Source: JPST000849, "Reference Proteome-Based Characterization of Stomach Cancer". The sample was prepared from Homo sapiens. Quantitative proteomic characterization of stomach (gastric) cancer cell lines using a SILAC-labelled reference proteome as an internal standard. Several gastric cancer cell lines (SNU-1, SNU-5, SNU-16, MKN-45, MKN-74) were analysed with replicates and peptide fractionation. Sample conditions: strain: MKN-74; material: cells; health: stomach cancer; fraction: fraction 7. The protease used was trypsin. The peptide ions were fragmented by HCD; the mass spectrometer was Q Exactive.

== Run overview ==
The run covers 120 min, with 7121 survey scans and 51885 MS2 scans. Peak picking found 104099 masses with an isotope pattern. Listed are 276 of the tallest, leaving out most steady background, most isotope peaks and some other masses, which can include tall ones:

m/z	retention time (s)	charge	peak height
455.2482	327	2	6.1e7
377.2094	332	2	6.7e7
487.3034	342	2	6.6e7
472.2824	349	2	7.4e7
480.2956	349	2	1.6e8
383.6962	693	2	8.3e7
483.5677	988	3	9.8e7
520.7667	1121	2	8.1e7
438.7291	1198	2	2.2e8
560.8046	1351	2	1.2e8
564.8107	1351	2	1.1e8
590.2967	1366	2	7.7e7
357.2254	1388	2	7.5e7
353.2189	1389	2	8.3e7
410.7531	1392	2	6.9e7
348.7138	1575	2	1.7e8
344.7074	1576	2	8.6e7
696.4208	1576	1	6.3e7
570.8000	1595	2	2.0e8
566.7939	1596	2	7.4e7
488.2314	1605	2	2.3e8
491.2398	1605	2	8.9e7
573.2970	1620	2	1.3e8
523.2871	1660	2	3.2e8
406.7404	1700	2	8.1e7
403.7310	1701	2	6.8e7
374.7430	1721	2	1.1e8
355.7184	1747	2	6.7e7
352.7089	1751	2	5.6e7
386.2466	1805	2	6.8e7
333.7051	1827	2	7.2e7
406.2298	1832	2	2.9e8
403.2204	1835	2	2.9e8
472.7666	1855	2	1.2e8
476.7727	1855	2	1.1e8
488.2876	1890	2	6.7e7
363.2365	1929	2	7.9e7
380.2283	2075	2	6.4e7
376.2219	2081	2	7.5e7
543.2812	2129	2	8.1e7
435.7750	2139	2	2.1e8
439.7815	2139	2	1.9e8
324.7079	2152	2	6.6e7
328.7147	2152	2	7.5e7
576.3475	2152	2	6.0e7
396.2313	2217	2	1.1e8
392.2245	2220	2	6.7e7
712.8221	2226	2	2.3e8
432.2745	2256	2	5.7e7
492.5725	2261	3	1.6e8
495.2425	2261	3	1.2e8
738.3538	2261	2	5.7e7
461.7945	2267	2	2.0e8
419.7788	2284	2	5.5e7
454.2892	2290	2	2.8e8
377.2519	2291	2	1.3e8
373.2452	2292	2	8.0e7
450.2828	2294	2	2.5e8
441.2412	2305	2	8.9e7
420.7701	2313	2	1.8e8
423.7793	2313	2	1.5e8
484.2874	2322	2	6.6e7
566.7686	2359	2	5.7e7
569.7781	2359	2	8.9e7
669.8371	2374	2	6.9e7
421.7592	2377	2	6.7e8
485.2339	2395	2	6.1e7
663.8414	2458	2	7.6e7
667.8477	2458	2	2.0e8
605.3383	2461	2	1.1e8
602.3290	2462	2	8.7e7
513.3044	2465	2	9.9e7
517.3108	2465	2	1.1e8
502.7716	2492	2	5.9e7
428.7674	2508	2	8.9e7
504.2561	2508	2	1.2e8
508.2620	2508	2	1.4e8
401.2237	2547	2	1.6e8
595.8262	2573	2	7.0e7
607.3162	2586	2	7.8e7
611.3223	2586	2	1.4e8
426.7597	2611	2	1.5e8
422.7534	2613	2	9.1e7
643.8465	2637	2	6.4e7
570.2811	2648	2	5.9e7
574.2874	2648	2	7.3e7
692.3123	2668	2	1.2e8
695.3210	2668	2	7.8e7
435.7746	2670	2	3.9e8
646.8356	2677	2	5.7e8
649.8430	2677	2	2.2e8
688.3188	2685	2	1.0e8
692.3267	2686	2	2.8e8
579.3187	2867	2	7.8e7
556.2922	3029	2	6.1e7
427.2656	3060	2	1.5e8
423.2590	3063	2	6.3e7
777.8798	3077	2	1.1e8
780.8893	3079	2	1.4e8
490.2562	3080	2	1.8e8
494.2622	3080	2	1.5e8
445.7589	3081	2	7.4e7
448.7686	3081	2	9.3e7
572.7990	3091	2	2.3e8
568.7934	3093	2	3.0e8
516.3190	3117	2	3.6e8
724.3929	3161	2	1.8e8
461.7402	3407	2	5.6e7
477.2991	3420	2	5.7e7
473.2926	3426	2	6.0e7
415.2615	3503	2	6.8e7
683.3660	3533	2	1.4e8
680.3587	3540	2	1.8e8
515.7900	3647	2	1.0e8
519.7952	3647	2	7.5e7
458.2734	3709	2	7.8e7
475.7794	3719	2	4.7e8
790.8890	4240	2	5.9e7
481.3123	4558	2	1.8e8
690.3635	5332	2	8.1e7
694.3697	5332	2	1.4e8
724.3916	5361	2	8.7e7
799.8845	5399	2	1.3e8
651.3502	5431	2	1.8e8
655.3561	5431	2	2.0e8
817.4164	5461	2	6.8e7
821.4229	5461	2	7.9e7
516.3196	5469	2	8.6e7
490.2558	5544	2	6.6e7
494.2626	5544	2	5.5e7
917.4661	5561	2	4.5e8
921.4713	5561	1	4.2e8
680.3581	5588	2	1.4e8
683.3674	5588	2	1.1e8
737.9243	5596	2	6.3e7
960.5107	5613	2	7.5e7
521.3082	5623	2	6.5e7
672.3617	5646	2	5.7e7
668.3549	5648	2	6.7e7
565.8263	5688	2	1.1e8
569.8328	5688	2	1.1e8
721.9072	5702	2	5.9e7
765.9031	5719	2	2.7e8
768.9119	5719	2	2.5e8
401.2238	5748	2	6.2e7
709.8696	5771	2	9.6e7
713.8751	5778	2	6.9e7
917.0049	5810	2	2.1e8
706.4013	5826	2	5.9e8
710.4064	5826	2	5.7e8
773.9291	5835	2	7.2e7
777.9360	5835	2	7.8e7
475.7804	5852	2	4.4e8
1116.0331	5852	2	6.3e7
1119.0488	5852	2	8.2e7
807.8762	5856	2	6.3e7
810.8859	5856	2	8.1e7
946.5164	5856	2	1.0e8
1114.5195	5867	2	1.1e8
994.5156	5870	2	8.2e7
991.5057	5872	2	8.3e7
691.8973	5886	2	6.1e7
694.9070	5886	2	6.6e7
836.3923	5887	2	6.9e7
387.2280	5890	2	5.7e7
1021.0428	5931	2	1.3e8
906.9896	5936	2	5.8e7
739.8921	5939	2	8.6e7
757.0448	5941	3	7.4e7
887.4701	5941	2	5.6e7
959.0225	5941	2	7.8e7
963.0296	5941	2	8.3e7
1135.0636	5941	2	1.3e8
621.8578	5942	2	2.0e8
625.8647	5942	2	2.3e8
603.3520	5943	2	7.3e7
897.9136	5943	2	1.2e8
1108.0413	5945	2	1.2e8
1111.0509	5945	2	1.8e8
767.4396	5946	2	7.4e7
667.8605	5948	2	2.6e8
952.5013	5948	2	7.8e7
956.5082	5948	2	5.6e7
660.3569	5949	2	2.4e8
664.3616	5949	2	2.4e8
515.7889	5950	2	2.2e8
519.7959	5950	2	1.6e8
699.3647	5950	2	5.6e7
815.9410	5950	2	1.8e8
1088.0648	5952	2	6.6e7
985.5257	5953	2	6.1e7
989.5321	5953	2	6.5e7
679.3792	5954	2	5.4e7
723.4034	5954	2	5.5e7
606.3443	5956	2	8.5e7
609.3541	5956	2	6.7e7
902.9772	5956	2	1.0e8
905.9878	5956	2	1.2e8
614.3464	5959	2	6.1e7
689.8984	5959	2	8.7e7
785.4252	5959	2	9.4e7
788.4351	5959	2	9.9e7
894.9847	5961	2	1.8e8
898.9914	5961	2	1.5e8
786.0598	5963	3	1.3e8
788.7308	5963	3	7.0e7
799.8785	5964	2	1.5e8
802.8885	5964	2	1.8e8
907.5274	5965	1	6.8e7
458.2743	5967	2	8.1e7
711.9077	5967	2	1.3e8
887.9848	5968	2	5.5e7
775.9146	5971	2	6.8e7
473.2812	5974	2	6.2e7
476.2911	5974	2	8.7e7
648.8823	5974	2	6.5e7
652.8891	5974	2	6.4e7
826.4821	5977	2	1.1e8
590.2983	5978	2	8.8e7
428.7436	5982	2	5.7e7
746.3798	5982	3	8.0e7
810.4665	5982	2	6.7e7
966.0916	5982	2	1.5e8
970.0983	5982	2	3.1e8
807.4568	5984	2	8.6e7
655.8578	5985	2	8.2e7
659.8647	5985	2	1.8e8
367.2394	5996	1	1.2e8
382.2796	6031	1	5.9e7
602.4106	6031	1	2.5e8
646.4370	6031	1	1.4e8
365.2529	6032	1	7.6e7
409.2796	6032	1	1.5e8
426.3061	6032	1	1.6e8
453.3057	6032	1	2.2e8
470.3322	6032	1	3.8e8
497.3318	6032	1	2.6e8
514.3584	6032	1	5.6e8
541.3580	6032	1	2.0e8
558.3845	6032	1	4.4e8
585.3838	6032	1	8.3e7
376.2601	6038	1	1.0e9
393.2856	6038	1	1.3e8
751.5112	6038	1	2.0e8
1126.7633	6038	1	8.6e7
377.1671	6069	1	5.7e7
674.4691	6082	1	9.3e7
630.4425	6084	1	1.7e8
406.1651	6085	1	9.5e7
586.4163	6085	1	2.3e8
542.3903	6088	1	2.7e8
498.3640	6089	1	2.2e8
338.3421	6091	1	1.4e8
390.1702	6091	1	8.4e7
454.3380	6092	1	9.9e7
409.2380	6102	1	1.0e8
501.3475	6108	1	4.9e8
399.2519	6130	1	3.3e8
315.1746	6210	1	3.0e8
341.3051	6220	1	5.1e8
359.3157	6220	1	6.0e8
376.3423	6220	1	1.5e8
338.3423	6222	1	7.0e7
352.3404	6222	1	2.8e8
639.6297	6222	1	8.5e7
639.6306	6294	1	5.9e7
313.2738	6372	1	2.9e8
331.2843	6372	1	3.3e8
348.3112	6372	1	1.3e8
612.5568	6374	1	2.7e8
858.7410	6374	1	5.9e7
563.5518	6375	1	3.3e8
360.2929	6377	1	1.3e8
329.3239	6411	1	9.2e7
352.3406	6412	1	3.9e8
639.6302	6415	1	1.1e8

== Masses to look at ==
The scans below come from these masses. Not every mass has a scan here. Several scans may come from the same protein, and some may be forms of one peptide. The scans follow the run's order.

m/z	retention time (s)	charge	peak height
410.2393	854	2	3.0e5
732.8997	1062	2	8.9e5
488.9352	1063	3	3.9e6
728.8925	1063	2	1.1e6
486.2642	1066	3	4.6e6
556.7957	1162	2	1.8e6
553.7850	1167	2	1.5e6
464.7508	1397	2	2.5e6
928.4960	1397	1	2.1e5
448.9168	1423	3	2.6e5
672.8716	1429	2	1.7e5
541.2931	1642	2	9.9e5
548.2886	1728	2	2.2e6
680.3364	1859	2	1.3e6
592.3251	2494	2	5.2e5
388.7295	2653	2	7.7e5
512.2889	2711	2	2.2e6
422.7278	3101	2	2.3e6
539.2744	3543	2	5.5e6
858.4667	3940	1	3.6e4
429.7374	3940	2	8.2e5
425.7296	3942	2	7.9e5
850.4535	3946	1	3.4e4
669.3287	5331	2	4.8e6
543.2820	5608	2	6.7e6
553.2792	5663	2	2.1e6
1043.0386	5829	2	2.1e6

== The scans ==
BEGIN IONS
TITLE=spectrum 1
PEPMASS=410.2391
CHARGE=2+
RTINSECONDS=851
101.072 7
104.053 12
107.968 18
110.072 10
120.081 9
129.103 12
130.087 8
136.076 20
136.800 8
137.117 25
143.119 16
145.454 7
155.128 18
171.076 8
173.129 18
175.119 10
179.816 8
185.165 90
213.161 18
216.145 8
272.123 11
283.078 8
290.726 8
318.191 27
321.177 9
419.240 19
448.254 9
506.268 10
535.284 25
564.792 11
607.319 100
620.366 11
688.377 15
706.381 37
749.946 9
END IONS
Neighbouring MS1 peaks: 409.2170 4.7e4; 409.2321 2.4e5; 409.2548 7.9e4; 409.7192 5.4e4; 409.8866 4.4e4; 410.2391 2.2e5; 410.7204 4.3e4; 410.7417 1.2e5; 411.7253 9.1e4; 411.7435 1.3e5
Best match: IVTSTYK[Label:13C(6)15N(2)] (0.99)
Peak identities: 136.076 is immonium Y, 137.117 is y1-H2O, 155.128 is y1, 185.165 is a2, 213.161 is b2, 318.191 is y2, 419.240 is y3, 506.268 is y4, 607.319 is y5, 688.377 is y6-H2O, 706.381 is y6

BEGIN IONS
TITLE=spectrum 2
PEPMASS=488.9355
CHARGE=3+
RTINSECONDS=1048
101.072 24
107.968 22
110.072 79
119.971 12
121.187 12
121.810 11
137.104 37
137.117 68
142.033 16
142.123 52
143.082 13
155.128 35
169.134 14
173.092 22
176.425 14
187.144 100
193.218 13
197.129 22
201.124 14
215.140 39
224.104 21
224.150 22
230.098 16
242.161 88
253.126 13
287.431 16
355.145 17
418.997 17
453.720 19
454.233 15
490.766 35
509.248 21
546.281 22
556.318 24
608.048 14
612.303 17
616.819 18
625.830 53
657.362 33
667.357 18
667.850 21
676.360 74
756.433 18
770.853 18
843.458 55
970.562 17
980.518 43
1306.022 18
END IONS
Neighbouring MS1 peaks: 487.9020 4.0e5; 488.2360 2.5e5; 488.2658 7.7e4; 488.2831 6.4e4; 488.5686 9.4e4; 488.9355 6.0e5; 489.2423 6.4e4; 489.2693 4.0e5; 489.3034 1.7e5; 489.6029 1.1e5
Best match: ITAAQHSVTGSAVSK[Label:13C(6)15N(2)] (0.99)
Peak identities: 101.072 is immonium Q, 110.072 is immonium H, 137.117 is y1-H2O, 143.082 is int(AA), 155.128 is y1, 173.092 is int(TA), 187.144 is a2, 197.129 is b2-H2O, 201.124 is int(VT), 215.140 is b2, 224.150 is y2-H2O, 242.161 is y2, 490.766 is y10++, 546.281 is y11-NH3++, 556.318 is y6, 616.819 is y13-H2O++, 625.830 is y13++, 657.362 is y7, 667.357 is y14-H2O++, 667.850 is y14-NH3++, 676.360 is y14++, 756.433 is y8, 843.458 is y9, 980.518 is y10

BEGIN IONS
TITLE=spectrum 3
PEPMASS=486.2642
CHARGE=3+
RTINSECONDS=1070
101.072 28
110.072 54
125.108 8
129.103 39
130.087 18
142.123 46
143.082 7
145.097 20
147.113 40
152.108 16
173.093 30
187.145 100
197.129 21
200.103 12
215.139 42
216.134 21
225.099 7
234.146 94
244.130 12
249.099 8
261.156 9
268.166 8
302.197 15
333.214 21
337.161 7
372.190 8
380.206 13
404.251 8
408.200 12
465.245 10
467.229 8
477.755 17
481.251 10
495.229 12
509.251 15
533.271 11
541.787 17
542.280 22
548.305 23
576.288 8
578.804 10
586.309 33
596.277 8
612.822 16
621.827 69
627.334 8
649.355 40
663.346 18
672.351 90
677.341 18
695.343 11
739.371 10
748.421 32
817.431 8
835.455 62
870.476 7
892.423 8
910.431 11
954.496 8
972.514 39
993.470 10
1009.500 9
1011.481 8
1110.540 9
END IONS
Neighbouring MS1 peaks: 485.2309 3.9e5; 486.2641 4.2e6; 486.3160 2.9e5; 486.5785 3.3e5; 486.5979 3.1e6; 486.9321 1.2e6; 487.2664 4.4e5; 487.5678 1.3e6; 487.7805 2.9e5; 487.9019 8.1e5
Relative to scan 2, this peptide measures about 8.01 Da lighter. Recurring here: scan 2's b2. Moved by the same mass: that scan's y1 to 147.113, y2 to 234.146, y6 to 548.305, y7 to 649.355, y8 to 748.421.
Best match: ITAAQHSVTGSAVSK (0.99)
Peak identities: 101.072 is immonium Q, 110.072 is immonium H, 129.103 is y1-H2O, 130.087 is y1-NH3, 143.082 is int(AA), 145.097 is int(TA-CO), 147.113 is y1, 173.093 is int(TA), 187.145 is a2, 197.129 is b2-H2O, 200.103 is int(AQ), 215.139 is b2, 216.134 is y2-H2O, 225.099 is int(HS), 234.146 is y2, 244.130 is int(TAA), 268.166 is b3-H2O, 333.214 is y3, 337.161 is int(AQH), 372.190 is int(TAAQ), 404.251 is y4, 408.200 is int(AAQH), 477.755 is y10-H2O++, 541.787 is y11-H2O++, 542.280 is y11-NH3++, 548.305 is y6, 586.309 is y12++, 612.822 is y13-H2O++, 621.827 is y13++, 649.355 is y7, 663.346 is y14-H2O++, 672.351 is y14++, 748.421 is y8, 835.455 is y9, 954.496 is y10-H2O, 972.514 is y10

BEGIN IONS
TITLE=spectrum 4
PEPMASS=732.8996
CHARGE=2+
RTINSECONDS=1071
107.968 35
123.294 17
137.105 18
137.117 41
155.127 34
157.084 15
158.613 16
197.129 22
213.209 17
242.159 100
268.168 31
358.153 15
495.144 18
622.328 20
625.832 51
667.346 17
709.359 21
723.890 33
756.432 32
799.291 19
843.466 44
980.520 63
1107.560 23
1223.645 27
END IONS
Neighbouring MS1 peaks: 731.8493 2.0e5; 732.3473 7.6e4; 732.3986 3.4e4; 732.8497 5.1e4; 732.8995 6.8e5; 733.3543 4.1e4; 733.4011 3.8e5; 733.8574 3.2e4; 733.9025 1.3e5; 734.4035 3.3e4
Same neutral mass as scan 2, in a different charge state and at about the same time. The peaks in common include scan 2's y1, y2, y8, y9, y10 and y13++.
Best match: ITAAQHSVTGSAVSK[Label:13C(6)15N(2)] (0.90)
Peak identities: 137.117 is y1-H2O, 155.127 is y1, 197.129 is b2-H2O, 242.159 is y2, 268.168 is b3-H2O, 622.328 is b6, 625.832 is y13++, 667.346 is y14-H2O++, 709.359 is b7, 723.890 is parent-H2O++, 756.432 is y8, 843.466 is y9, 980.520 is y10, 1107.560 is b12-NH3, 1223.645 is b13

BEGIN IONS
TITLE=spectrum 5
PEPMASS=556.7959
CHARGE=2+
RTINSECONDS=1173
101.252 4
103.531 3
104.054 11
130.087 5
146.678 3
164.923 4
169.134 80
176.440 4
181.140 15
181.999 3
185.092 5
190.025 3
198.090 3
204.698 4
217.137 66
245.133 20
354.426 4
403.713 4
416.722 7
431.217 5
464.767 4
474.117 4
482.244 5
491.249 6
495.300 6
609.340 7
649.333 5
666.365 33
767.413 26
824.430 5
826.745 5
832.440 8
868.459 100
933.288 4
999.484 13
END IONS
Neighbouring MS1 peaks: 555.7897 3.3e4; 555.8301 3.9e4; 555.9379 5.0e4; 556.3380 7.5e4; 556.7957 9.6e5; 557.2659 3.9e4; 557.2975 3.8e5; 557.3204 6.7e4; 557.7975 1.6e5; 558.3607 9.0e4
Best match: LMTTGNNTVR[Label:13C(6)] (0.99)
Peak identities: 104.054 is immonium M, 181.140 is y1, 217.137 is a2, 245.133 is b2, 491.249 is y9-H2O++, 495.300 is y4, 609.340 is y5, 649.333 is y6-NH3, 666.365 is y6, 767.413 is y7, 868.459 is y8

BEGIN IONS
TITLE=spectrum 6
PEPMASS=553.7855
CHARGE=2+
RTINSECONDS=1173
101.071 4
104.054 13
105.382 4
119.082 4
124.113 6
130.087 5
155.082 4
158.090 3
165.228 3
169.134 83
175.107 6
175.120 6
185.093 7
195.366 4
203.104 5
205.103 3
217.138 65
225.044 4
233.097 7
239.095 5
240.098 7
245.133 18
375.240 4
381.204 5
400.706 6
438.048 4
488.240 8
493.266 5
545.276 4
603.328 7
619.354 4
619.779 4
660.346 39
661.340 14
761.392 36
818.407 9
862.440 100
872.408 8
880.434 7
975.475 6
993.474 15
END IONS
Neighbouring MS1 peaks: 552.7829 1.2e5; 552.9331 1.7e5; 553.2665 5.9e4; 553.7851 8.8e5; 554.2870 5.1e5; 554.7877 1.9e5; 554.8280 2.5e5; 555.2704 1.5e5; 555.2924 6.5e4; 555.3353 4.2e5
Against scan 5, the neutral mass is about 6.02 Da lighter. Shared peaks include that scan's b2. Moved by the same mass: scan 5's y1 to 175.120, y5 to 603.328, y6 to 660.346, y7 to 761.392, y8 to 862.440.
Best match: LMTTGNNTVR (0.99)
Peak identities: 104.054 is immonium M, 158.090 is y1-NH3, 175.107 is int(TT-CO), 175.120 is y1, 185.093 is int(TT-H2O), 203.104 is int(TT), 205.103 is int(MT-CO), 217.138 is a2, 233.097 is int(MT), 245.133 is b2, 375.240 is y3, 381.204 is y7++, 488.240 is y9-H2O++, 545.276 is parent-NH3++, 603.328 is y5, 660.346 is y6, 761.392 is y7, 862.440 is y8, 975.475 is y9-H2O, 993.474 is y9

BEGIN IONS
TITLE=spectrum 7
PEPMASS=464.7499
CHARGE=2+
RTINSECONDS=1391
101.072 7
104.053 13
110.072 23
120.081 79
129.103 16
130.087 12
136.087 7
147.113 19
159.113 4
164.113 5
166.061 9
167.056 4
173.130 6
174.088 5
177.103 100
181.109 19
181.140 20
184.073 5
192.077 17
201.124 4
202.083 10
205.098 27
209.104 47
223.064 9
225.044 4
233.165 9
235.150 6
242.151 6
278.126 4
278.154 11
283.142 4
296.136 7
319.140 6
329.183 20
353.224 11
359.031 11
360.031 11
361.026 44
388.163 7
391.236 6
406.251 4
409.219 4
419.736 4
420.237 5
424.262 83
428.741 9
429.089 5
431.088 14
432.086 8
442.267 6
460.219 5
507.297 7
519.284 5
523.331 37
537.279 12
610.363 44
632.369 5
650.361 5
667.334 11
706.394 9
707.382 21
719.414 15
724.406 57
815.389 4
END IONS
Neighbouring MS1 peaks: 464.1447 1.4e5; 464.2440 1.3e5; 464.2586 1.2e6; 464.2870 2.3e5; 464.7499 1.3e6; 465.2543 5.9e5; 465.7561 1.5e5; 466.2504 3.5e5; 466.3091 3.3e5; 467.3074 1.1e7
Best match: GFNSVATAR[Label:13C(6)] (0.99)
Peak identities: 120.081 is immonium F, 164.113 is y1-NH3, 174.088 is int(NS-CO), 177.103 is a2, 181.140 is y1, 184.073 is int(NS-H2O), 202.083 is int(NS), 205.098 is b2, 235.150 is y2-NH3, 319.140 is b3, 353.224 is y3, 388.163 is b4-H2O, 406.251 is y4-H2O, 424.262 is y4, 523.331 is y5, 610.363 is y6, 706.394 is y7-H2O, 707.382 is y7-NH3, 724.406 is y7

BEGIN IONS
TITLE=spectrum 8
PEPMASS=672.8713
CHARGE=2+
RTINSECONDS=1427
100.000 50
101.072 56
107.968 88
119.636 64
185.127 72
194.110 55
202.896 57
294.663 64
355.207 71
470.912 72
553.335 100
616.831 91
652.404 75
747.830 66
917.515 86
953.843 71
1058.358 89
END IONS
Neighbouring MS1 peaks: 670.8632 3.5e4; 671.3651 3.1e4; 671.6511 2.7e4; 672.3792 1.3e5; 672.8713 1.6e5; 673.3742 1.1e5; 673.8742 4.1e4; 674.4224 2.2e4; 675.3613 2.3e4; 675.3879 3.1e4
Best match: LAQDGAHVVVSSR[Label:13C(6)] (0.90)
Peak identities: 101.072 is immonium Q, 185.127 is b2, 355.207 is y3, 553.335 is y5, 652.404 is y6, 917.515 is y9

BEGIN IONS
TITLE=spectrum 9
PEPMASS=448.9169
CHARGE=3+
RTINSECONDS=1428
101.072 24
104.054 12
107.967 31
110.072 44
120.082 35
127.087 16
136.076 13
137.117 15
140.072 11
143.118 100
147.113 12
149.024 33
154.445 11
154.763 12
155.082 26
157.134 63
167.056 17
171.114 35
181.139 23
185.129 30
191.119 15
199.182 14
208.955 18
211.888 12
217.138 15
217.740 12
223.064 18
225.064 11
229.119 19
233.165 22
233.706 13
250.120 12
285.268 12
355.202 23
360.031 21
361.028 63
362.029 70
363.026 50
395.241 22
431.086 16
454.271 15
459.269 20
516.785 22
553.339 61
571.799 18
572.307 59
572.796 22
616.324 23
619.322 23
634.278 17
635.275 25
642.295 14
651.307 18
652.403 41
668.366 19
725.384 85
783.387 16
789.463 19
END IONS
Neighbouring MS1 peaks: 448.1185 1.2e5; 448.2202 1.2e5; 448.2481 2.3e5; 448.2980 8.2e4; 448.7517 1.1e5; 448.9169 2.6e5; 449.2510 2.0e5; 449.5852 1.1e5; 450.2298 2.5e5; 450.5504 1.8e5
Same neutral mass as scan 8, at another charge and at about the same time. Recurring here: that scan's b2, y3, y5 and y6.
Best match: LAQDGAHVVVSSR[Label:13C(6)] (0.99)
Peak identities: 101.072 is immonium Q, 110.072 is immonium H, 157.134 is a2, 181.139 is y1, 185.129 is b2, 355.202 is y3, 395.241 is y7++, 454.271 is y4, 459.269 is y9++, 516.785 is y10++, 553.339 is y5, 571.799 is y11-H2O++, 572.307 is y11-NH3++, 616.324 is y12++, 652.403 is y6, 789.463 is y7

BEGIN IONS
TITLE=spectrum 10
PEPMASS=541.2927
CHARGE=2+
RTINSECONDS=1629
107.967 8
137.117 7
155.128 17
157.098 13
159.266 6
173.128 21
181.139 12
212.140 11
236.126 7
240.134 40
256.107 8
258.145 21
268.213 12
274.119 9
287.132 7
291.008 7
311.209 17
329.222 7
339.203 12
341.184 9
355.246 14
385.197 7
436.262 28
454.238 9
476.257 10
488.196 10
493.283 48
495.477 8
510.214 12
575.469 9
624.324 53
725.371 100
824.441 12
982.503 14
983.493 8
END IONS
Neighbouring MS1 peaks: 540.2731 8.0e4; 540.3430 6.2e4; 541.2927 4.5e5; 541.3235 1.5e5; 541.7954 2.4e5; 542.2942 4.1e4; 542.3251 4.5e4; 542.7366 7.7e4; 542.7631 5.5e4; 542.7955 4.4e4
Best match: VGTVTMGPSAR[Label:13C(6)] (0.99)
Peak identities: 157.098 is b2, 181.139 is y1, 240.134 is b3-H2O, 258.145 is b3, 436.262 is y4, 454.238 is y9-H2O++, 476.257 is y5-NH3, 493.283 is y5, 624.324 is y6, 725.371 is y7, 824.441 is y8, 982.503 is y10

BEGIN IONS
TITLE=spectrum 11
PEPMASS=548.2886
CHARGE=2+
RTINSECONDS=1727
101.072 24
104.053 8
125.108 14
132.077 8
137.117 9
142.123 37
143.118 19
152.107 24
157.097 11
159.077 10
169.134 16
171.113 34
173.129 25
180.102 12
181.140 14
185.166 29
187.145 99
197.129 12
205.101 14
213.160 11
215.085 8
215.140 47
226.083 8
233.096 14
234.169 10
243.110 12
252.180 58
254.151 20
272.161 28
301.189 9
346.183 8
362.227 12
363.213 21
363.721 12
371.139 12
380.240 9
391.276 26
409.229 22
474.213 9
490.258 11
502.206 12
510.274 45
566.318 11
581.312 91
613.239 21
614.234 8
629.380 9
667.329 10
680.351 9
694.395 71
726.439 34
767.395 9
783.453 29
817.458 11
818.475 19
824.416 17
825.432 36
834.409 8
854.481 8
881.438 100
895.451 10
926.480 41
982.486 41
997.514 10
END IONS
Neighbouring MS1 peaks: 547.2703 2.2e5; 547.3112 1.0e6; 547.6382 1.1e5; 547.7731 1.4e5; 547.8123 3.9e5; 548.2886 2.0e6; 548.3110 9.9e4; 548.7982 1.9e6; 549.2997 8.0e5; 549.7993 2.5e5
Best match: LTGGSNWQPK[Label:13C(6)15N(2)] (0.99)
Peak identities: 101.072 is immonium Q, 137.117 is y1-H2O, 187.145 is a2, 197.129 is b2-H2O, 215.140 is b2, 234.169 is y2-H2O, 252.180 is y2, 254.151 is b3-H2O, 272.161 is b3, 362.227 is y3-H2O, 363.213 is y3-NH3, 380.240 is y3, 566.318 is y4, 767.395 is y6, 824.416 is y7, 881.438 is y8, 982.486 is y9

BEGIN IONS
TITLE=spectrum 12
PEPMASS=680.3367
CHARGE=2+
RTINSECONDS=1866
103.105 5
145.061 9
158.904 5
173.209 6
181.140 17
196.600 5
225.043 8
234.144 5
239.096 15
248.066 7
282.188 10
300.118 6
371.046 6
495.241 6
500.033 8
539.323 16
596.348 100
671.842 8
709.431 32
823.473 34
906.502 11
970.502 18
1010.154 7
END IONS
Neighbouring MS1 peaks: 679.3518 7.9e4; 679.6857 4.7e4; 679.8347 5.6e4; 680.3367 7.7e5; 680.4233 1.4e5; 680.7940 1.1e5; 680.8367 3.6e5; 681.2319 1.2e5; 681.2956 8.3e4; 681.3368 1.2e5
Best match: SGSGTM[Oxidation]NLGGSLTR[Label:13C(6)] (0.99)
Peak identities: 145.061 is b2, 181.140 is y1, 282.188 is y2, 539.323 is y5, 596.348 is y6, 709.431 is y7, 823.473 is y8, 970.502 is y9

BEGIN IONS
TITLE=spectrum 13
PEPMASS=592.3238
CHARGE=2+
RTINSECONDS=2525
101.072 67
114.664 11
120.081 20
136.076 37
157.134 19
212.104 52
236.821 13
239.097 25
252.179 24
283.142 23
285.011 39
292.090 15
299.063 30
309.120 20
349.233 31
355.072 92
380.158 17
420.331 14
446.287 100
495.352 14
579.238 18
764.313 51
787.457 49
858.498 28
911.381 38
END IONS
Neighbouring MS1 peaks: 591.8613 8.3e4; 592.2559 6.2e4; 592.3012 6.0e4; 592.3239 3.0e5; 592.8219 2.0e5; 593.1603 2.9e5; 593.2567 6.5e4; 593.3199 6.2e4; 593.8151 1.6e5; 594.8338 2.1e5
Best match: NPNAPMLPPPK[Label:13C(6)15N(2)] (0.99)
Peak identities: 212.104 is b2, 252.179 is y2, 283.142 is int(PNA), 309.120 is b3-NH3, 349.233 is y3, 380.158 is b4-NH3, 446.287 is y4, 787.457 is y7, 858.498 is y8

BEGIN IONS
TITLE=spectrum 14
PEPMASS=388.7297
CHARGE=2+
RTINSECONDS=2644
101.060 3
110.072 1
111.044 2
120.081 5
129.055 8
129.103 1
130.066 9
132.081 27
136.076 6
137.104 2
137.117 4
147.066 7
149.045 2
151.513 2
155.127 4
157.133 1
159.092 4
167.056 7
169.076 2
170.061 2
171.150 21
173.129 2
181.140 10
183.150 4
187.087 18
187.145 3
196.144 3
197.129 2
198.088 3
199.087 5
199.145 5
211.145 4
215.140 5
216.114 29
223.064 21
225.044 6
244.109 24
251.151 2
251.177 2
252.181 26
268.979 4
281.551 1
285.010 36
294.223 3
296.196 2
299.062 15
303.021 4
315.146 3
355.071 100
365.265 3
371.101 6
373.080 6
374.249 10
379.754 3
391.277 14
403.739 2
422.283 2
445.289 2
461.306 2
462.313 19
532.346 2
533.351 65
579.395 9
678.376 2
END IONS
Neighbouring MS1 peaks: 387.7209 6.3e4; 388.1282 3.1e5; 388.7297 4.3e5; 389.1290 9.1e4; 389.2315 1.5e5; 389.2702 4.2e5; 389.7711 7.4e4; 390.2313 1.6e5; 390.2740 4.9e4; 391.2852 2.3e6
Best match: GWAAPIR[Label:13C(6)] (0.99)
Peak identities: 159.092 is immonium W, 181.140 is y1, 216.114 is a2, 244.109 is b2, 294.223 is y2, 315.146 is b3, 374.249 is y3-NH3, 391.277 is y3, 445.289 is y4-NH3, 462.313 is y4, 533.351 is y5

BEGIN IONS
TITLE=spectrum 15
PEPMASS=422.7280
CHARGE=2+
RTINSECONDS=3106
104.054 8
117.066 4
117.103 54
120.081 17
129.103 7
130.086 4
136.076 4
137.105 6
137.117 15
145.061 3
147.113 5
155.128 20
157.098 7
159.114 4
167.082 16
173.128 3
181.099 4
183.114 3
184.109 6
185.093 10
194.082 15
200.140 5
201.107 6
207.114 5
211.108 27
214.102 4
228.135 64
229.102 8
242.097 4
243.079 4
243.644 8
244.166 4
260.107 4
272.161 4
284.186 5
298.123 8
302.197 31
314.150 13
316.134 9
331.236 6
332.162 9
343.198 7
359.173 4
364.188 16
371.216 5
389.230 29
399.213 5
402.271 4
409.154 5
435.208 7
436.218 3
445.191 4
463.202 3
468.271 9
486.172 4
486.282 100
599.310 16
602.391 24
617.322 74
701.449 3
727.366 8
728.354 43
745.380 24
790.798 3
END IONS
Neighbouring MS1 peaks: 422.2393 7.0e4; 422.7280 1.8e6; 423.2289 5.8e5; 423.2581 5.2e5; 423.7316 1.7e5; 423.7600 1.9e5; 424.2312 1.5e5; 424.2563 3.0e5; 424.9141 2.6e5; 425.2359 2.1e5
Best match: VQMPSFK[Label:13C(6)15N(2)] (0.99)
Peak identities: 104.054 is immonium M, 120.081 is immonium F, 137.117 is y1-H2O, 155.128 is y1, 157.098 is int(PS-CO), 167.082 is int(PS-H2O), 185.093 is int(PS), 200.140 is a2, 201.107 is int(MP-CO), 211.108 is b2-NH3, 228.135 is b2, 229.102 is int(MP), 243.644 is y4++, 260.107 is int(QM), 284.186 is y2-H2O, 298.123 is int(MPS-H2O), 302.197 is y2, 314.150 is int(PSF-H2O), 316.134 is int(MPS), 332.162 is int(PSF), 359.173 is b3, 364.188 is y6-H2O++, 371.216 is y3-H2O, 389.230 is y3, 463.202 is int(MPSF), 468.271 is y4-H2O, 486.282 is y4, 599.310 is y5-H2O, 617.322 is y5, 727.366 is y6-H2O, 728.354 is y6-NH3, 745.380 is y6

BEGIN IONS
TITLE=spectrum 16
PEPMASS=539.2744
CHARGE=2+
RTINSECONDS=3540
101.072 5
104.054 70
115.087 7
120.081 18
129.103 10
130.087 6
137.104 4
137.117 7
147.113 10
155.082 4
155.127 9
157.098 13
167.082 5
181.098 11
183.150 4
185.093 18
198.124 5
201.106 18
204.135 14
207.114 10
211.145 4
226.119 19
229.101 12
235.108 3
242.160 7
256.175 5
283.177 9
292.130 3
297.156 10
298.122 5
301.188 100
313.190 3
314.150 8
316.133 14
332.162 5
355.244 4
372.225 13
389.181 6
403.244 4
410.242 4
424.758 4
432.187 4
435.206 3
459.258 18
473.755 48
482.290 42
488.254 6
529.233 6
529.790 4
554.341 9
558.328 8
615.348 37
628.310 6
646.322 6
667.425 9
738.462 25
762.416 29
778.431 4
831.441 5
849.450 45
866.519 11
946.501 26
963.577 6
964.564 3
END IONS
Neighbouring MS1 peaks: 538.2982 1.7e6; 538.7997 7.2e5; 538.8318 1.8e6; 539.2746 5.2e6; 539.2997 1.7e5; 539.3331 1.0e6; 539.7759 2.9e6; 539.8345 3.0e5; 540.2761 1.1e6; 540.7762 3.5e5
Best match: MPSFGVSAPGK (0.99)
Peak identities: 104.054 is immonium M, 120.081 is immonium F, 129.103 is y1-H2O, 130.087 is y1-NH3, 147.113 is y1, 155.082 is int(PG), 157.098 is int(GV), 167.082 is int(PS-H2O), 185.093 is int(PS), 201.106 is a2, 204.135 is y2, 207.114 is int(SF-CO), 226.119 is int(APG), 229.101 is b2, 235.108 is int(SF), 283.177 is y3-H2O, 292.130 is int(SFG), 298.122 is b3-H2O, 301.188 is y3, 314.150 is int(PSF-H2O), 316.133 is b3, 332.162 is int(PSF), 372.225 is y4, 389.181 is int(PSFG), 459.258 is y5, 473.755 is y10++, 488.254 is int(PSFGV), 558.328 is y6, 615.348 is y7, 762.416 is y8, 831.441 is y9-H2O, 849.450 is y9, 946.501 is y10

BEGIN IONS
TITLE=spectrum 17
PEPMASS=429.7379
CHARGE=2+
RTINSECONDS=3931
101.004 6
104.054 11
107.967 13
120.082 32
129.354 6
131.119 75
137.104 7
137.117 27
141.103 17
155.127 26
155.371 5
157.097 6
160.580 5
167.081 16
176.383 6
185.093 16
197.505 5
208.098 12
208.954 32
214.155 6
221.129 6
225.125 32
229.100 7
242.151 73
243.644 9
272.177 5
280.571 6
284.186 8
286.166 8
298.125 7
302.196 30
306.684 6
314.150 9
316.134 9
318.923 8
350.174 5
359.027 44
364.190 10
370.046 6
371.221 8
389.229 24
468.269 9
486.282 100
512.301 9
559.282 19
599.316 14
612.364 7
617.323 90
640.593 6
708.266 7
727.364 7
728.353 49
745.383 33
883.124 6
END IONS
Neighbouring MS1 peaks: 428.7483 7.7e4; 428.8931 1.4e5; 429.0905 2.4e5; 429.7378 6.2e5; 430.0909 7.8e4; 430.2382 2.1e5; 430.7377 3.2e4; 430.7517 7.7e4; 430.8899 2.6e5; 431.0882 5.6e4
Best match: LQMPSFK[Label:13C(6)15N(2)] (0.99)
Peak identities: 104.054 is immonium M, 120.082 is immonium F, 137.117 is y1-H2O, 155.127 is y1, 157.097 is int(PS-CO), 167.081 is int(PS-H2O), 185.093 is int(PS), 214.155 is a2, 225.125 is b2-NH3, 229.100 is int(MP), 242.151 is b2, 243.644 is y4++, 284.186 is y2-H2O, 298.125 is int(MPS-H2O), 302.196 is y2, 316.134 is int(MPS), 364.190 is y6-H2O++, 371.221 is y3-H2O, 389.229 is y3, 468.269 is y4-H2O, 486.282 is y4, 599.316 is y5-H2O, 617.323 is y5, 727.364 is y6-H2O, 728.353 is y6-NH3, 745.383 is y6

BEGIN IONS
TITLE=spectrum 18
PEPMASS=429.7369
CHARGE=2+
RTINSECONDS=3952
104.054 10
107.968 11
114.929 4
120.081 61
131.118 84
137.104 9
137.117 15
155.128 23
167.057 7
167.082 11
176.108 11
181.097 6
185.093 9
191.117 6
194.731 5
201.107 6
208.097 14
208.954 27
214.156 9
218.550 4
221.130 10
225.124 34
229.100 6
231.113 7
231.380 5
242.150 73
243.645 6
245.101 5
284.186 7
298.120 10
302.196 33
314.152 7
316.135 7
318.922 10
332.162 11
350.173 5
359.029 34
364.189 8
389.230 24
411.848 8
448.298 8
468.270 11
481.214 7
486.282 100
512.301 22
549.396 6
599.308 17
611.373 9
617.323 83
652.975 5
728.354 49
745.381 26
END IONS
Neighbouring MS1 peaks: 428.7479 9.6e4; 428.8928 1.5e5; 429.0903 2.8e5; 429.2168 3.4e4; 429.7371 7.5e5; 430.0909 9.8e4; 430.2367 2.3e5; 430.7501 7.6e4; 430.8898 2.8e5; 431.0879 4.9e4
Same precursor as scan 17 and at about the same time. The peaks in common include scan 17's b2, y1, y2, y3, y4, y4++, y5 and y6.
Best match: LQMPSFK[Label:13C(6)15N(2)] (0.99)
Peak identities: 104.054 is immonium M, 120.081 is immonium F, 137.117 is y1-H2O, 155.128 is y1, 167.082 is int(PS-H2O), 185.093 is int(PS), 201.107 is int(MP-CO), 214.156 is a2, 225.124 is b2-NH3, 229.100 is int(MP), 242.150 is b2, 243.645 is y4++, 284.186 is y2-H2O, 298.120 is int(MPS-H2O), 302.196 is y2, 314.152 is int(PSF-H2O), 316.135 is int(MPS), 332.162 is int(PSF), 364.189 is y6-H2O++, 389.230 is y3, 468.270 is y4-H2O, 486.282 is y4, 599.308 is y5-H2O, 617.323 is y5, 728.354 is y6-NH3, 745.381 is y6

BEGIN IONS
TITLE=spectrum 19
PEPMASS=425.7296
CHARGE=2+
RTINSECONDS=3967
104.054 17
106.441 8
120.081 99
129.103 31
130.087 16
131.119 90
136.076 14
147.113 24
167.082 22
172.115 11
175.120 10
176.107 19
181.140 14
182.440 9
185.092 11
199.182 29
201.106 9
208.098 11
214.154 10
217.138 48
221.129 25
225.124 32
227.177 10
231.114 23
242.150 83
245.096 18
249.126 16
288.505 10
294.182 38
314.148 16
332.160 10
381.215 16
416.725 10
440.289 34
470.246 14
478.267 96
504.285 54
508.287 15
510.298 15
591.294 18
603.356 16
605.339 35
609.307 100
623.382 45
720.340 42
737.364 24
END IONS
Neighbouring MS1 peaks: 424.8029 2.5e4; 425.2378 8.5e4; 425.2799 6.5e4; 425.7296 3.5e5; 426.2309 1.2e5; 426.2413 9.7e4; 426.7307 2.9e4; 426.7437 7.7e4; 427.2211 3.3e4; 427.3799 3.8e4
Compared with scan 18, this peptide measures about 8.01 Da lighter. Shared peaks include that scan's b2. Moved by the same mass: scan 18's y1 to 147.113, y2 to 294.182, y3 to 381.215, y4 to 478.267, y5 to 609.307.
Best match: LQMPSFK (0.99)
Peak identities: 104.054 is immonium M, 120.081 is immonium F, 129.103 is y1-H2O, 130.087 is y1-NH3, 147.113 is y1, 167.082 is int(PS-H2O), 185.092 is int(PS), 214.154 is a2, 225.124 is b2-NH3, 242.150 is b2, 294.182 is y2, 314.148 is int(PSF-H2O), 332.160 is int(PSF), 381.215 is y3, 416.725 is parent-H2O++, 470.246 is b4, 478.267 is y4, 591.294 is y5-H2O, 609.307 is y5, 720.340 is y6-NH3, 737.364 is y6

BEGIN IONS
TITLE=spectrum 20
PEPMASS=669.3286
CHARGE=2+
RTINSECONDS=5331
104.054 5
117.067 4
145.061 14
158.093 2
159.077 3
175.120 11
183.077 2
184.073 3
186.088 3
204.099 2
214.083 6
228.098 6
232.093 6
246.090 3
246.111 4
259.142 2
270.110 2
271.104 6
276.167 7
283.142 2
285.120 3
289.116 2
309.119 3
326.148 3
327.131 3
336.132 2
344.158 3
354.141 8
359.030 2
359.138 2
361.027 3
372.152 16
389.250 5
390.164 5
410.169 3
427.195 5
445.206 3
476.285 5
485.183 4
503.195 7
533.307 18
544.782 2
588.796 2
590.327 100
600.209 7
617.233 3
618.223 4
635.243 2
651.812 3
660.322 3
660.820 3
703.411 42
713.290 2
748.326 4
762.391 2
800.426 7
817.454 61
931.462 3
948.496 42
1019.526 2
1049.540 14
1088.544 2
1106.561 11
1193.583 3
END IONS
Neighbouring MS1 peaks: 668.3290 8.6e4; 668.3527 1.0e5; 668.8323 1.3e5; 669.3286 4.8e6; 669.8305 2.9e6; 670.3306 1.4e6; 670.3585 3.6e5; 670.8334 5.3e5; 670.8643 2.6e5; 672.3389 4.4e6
Best match: SGSGTMNLGGSLTR (0.99)
Peak identities: 104.054 is immonium M, 117.067 is a2, 145.061 is b2, 158.093 is y1-NH3, 159.077 is int(GT), 175.120 is y1, 204.099 is a3, 214.083 is b3-H2O, 228.098 is int(SGT-H2O), 232.093 is b3, 246.090 is int(MN), 246.111 is int(SGT), 259.142 is y2-NH3, 271.104 is b4-H2O, 276.167 is y2, 289.116 is b4, 372.152 is b5-H2O, 389.250 is y3, 390.164 is b5, 476.285 is y4, 503.195 is b6-H2O, 533.307 is y5, 544.782 is y11-H2O++, 588.796 is y12-NH3++, 590.327 is y6, 617.233 is b7-H2O, 618.223 is b7-NH3, 635.243 is b7, 660.322 is parent-H2O++, 660.820 is parent-NH3++, 703.411 is y7, 748.326 is b8, 800.426 is y8-NH3, 817.454 is y8, 931.462 is y9-NH3, 948.496 is y9, 1049.540 is y10, 1088.544 is y11-H2O, 1106.561 is y11, 1193.583 is y12

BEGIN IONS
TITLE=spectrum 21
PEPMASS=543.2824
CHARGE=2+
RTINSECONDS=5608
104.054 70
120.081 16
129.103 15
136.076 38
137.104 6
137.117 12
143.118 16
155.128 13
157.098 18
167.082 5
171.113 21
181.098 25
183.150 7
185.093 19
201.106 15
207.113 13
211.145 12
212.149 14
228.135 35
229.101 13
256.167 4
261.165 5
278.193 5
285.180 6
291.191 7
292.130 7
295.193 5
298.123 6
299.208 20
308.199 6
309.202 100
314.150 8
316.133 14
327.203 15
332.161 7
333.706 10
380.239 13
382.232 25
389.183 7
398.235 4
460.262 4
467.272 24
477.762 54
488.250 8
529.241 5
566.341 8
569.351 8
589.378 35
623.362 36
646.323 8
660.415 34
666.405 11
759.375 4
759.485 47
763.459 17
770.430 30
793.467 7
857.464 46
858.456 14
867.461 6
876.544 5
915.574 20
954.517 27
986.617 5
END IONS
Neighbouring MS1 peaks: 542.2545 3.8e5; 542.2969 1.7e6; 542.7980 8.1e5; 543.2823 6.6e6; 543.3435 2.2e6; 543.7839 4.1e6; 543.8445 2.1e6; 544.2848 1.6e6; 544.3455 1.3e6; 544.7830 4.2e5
Compared with scan 16, this peptide measures about 8.02 Da heavier. Shared peaks include scan 16's b2 and b3. Shifted by that mass: that scan's y1 to 155.128, y2 to 212.149, y3 to 309.202, y4 to 380.239, y5 to 467.272.
Best match: MPSFGVSAPGK[Label:13C(6)15N(2)] (0.99)
Peak identities: 104.054 is immonium M, 120.081 is immonium F, 129.103 is int(GV-CO), 137.117 is y1-H2O, 155.128 is y1, 157.098 is int(GV), 167.082 is int(PS-H2O), 185.093 is int(PS), 201.106 is a2, 212.149 is y2, 229.101 is b2, 291.191 is y3-H2O, 292.130 is int(SFG), 298.123 is b3-H2O, 309.202 is y3, 314.150 is int(PSF-H2O), 316.133 is b3, 332.161 is int(PSF), 380.239 is y4, 389.183 is int(PSFG), 467.272 is y5, 477.762 is y10++, 488.250 is int(PSFGV), 566.341 is y6, 623.362 is y7, 770.430 is y8, 857.464 is y9, 954.517 is y10

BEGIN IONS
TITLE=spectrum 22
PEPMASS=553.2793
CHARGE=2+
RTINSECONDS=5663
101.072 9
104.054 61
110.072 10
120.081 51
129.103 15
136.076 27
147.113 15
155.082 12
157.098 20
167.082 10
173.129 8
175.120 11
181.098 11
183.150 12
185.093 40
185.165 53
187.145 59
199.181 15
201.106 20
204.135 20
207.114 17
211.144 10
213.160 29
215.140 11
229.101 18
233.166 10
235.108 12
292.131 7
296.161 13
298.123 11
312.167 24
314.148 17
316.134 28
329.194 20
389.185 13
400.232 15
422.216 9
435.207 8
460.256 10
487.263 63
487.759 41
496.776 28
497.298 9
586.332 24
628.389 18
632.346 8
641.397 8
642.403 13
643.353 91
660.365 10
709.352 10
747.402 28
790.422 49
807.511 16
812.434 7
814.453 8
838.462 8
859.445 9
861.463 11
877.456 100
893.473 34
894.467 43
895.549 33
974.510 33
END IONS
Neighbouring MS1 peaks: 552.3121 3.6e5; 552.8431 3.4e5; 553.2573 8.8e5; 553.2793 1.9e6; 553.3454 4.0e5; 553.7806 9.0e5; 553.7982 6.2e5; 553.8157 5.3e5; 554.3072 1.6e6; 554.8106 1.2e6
Best match: MPSFGVSAPGR (0.99)
Peak identities: 104.054 is immonium M, 120.081 is immonium F, 129.103 is int(GV-CO), 155.082 is int(PG), 157.098 is int(GV), 167.082 is int(PS-H2O), 175.120 is y1, 185.093 is int(PS), 201.106 is a2, 207.114 is int(SF-CO), 229.101 is b2, 235.108 is int(SF), 292.131 is int(SFG), 298.123 is b3-H2O, 312.167 is y3-NH3, 316.134 is b3, 329.194 is y3, 389.185 is int(PSFG), 400.232 is y4, 487.263 is y5, 487.759 is y10++, 586.332 is y6, 643.353 is y7, 790.422 is y8, 859.445 is y9-H2O, 877.456 is y9, 974.510 is y10

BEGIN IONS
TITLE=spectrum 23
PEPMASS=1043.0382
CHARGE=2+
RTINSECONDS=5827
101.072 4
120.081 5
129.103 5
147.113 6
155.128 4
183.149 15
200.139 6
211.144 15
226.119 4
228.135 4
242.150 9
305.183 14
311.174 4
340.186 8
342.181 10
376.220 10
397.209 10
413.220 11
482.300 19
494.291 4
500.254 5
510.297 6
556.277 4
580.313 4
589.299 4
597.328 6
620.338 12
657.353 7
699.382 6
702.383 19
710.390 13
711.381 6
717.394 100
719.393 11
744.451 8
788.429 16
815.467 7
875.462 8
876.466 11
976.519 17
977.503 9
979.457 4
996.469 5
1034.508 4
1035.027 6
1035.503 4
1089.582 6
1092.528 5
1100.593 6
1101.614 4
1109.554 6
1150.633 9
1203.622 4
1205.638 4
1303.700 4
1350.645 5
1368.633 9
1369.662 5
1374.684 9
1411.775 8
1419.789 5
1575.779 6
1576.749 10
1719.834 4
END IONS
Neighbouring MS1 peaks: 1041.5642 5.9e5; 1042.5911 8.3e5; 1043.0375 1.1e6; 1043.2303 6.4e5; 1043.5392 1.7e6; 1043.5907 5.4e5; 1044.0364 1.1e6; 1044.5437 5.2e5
Best match: PLEGLSNGNNITSAPPFASAK (0.99)
Peak identities: 120.081 is immonium F, 129.103 is y1-H2O, 147.113 is y1, 183.149 is a2, 200.139 is y2-H2O, 211.144 is b2, 228.135 is int(NI), 305.183 is y3, 340.186 is b3, 342.181 is int(NNI), 376.220 is y4, 397.209 is b4, 413.220 is int(APPF), 482.300 is a5, 500.254 is int(PPFAS), 510.297 is b5, 597.328 is b6, 620.338 is y6, 699.382 is y7-H2O, 711.381 is b7, 717.394 is y7, 788.429 is y8, 875.462 is y9, 976.519 is y10, 979.457 is b10-NH3, 996.469 is b10, 1034.508 is parent-NH3++, 1089.582 is y11, 1092.528 is b11-NH3, 1109.554 is b11, 1203.622 is y12, 1350.645 is b14-H2O, 1374.684 is y14, 1575.779 is y16

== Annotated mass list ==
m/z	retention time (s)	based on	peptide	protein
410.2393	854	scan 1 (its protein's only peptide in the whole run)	IVTSTYK[Label:13C(6)15N(2)]	CTSZ (rests on one peptide)
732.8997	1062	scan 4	ITAAQHSVTGSAVSK[Label:13C(6)15N(2)]	PICALM
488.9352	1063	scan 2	ITAAQHSVTGSAVSK[Label:13C(6)15N(2)]	PICALM
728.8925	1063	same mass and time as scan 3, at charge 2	ITAAQHSVTGSAVSK	PICALM
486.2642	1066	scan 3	ITAAQHSVTGSAVSK	PICALM
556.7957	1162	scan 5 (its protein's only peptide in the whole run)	LMTTGNNTVR[Label:13C(6)]	UBE2Z (rests on one peptide)
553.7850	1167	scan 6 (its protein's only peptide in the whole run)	LMTTGNNTVR	UBE2Z (rests on one peptide)
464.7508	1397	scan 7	GFNSVATAR[Label:13C(6)]	EPHX1
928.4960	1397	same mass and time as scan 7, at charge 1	GFNSVATAR[Label:13C(6)]	EPHX1
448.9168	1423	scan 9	LAQDGAHVVVSSR[Label:13C(6)]	DHRS4
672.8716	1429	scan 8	LAQDGAHVVVSSR[Label:13C(6)]	DHRS4
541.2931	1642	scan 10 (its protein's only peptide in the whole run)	VGTVTMGPSAR[Label:13C(6)]	MED20 (rests on one peptide)
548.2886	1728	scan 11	LTGGSNWQPK[Label:13C(6)15N(2)]	PICALM
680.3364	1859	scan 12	SGSGTM[Oxidation]NLGGSLTR[Label:13C(6)]	CAPZB
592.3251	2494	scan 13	NPNAPMLPPPK[Label:13C(6)15N(2)]	U2SURP
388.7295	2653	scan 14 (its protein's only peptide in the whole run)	GWAAPIR[Label:13C(6)]	HDHD5 (rests on one peptide)
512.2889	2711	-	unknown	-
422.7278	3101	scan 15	VQMPSFK[Label:13C(6)15N(2)]	AHNAK2
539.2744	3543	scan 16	MPSFGVSAPGK	AHNAK2
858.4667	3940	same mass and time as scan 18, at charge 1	LQMPSFK[Label:13C(6)15N(2)]	AHNAK2
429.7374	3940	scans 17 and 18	LQMPSFK[Label:13C(6)15N(2)]	AHNAK2
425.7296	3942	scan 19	LQMPSFK	AHNAK2
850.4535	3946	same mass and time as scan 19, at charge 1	LQMPSFK	AHNAK2
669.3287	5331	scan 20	SGSGTMNLGGSLTR	CAPZB
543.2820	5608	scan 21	MPSFGVSAPGK[Label:13C(6)15N(2)]	AHNAK2
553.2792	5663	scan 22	MPSFGVSAPGR	AHNAK2
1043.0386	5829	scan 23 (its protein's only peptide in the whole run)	PLEGLSNGNNITSAPPFASAK	NUP50 (rests on one peptide)

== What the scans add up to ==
- Scans 2, 3, 4 and 11: 2 peptides of Phosphatidylinositol-binding clathrin assembly protein (PICALM, Q13492). These scans cover residues 10-24 and 572-581 of its 652 residues.
- Scans 15, 16, 17, 18, 19, 21 and 22: 4 peptides of Protein AHNAK2 (AHNAK2, Q8IVF2). These scans cover residues 840-850, 1414-1420, 1579-1585 and 1995-2005 of its 5795 residues.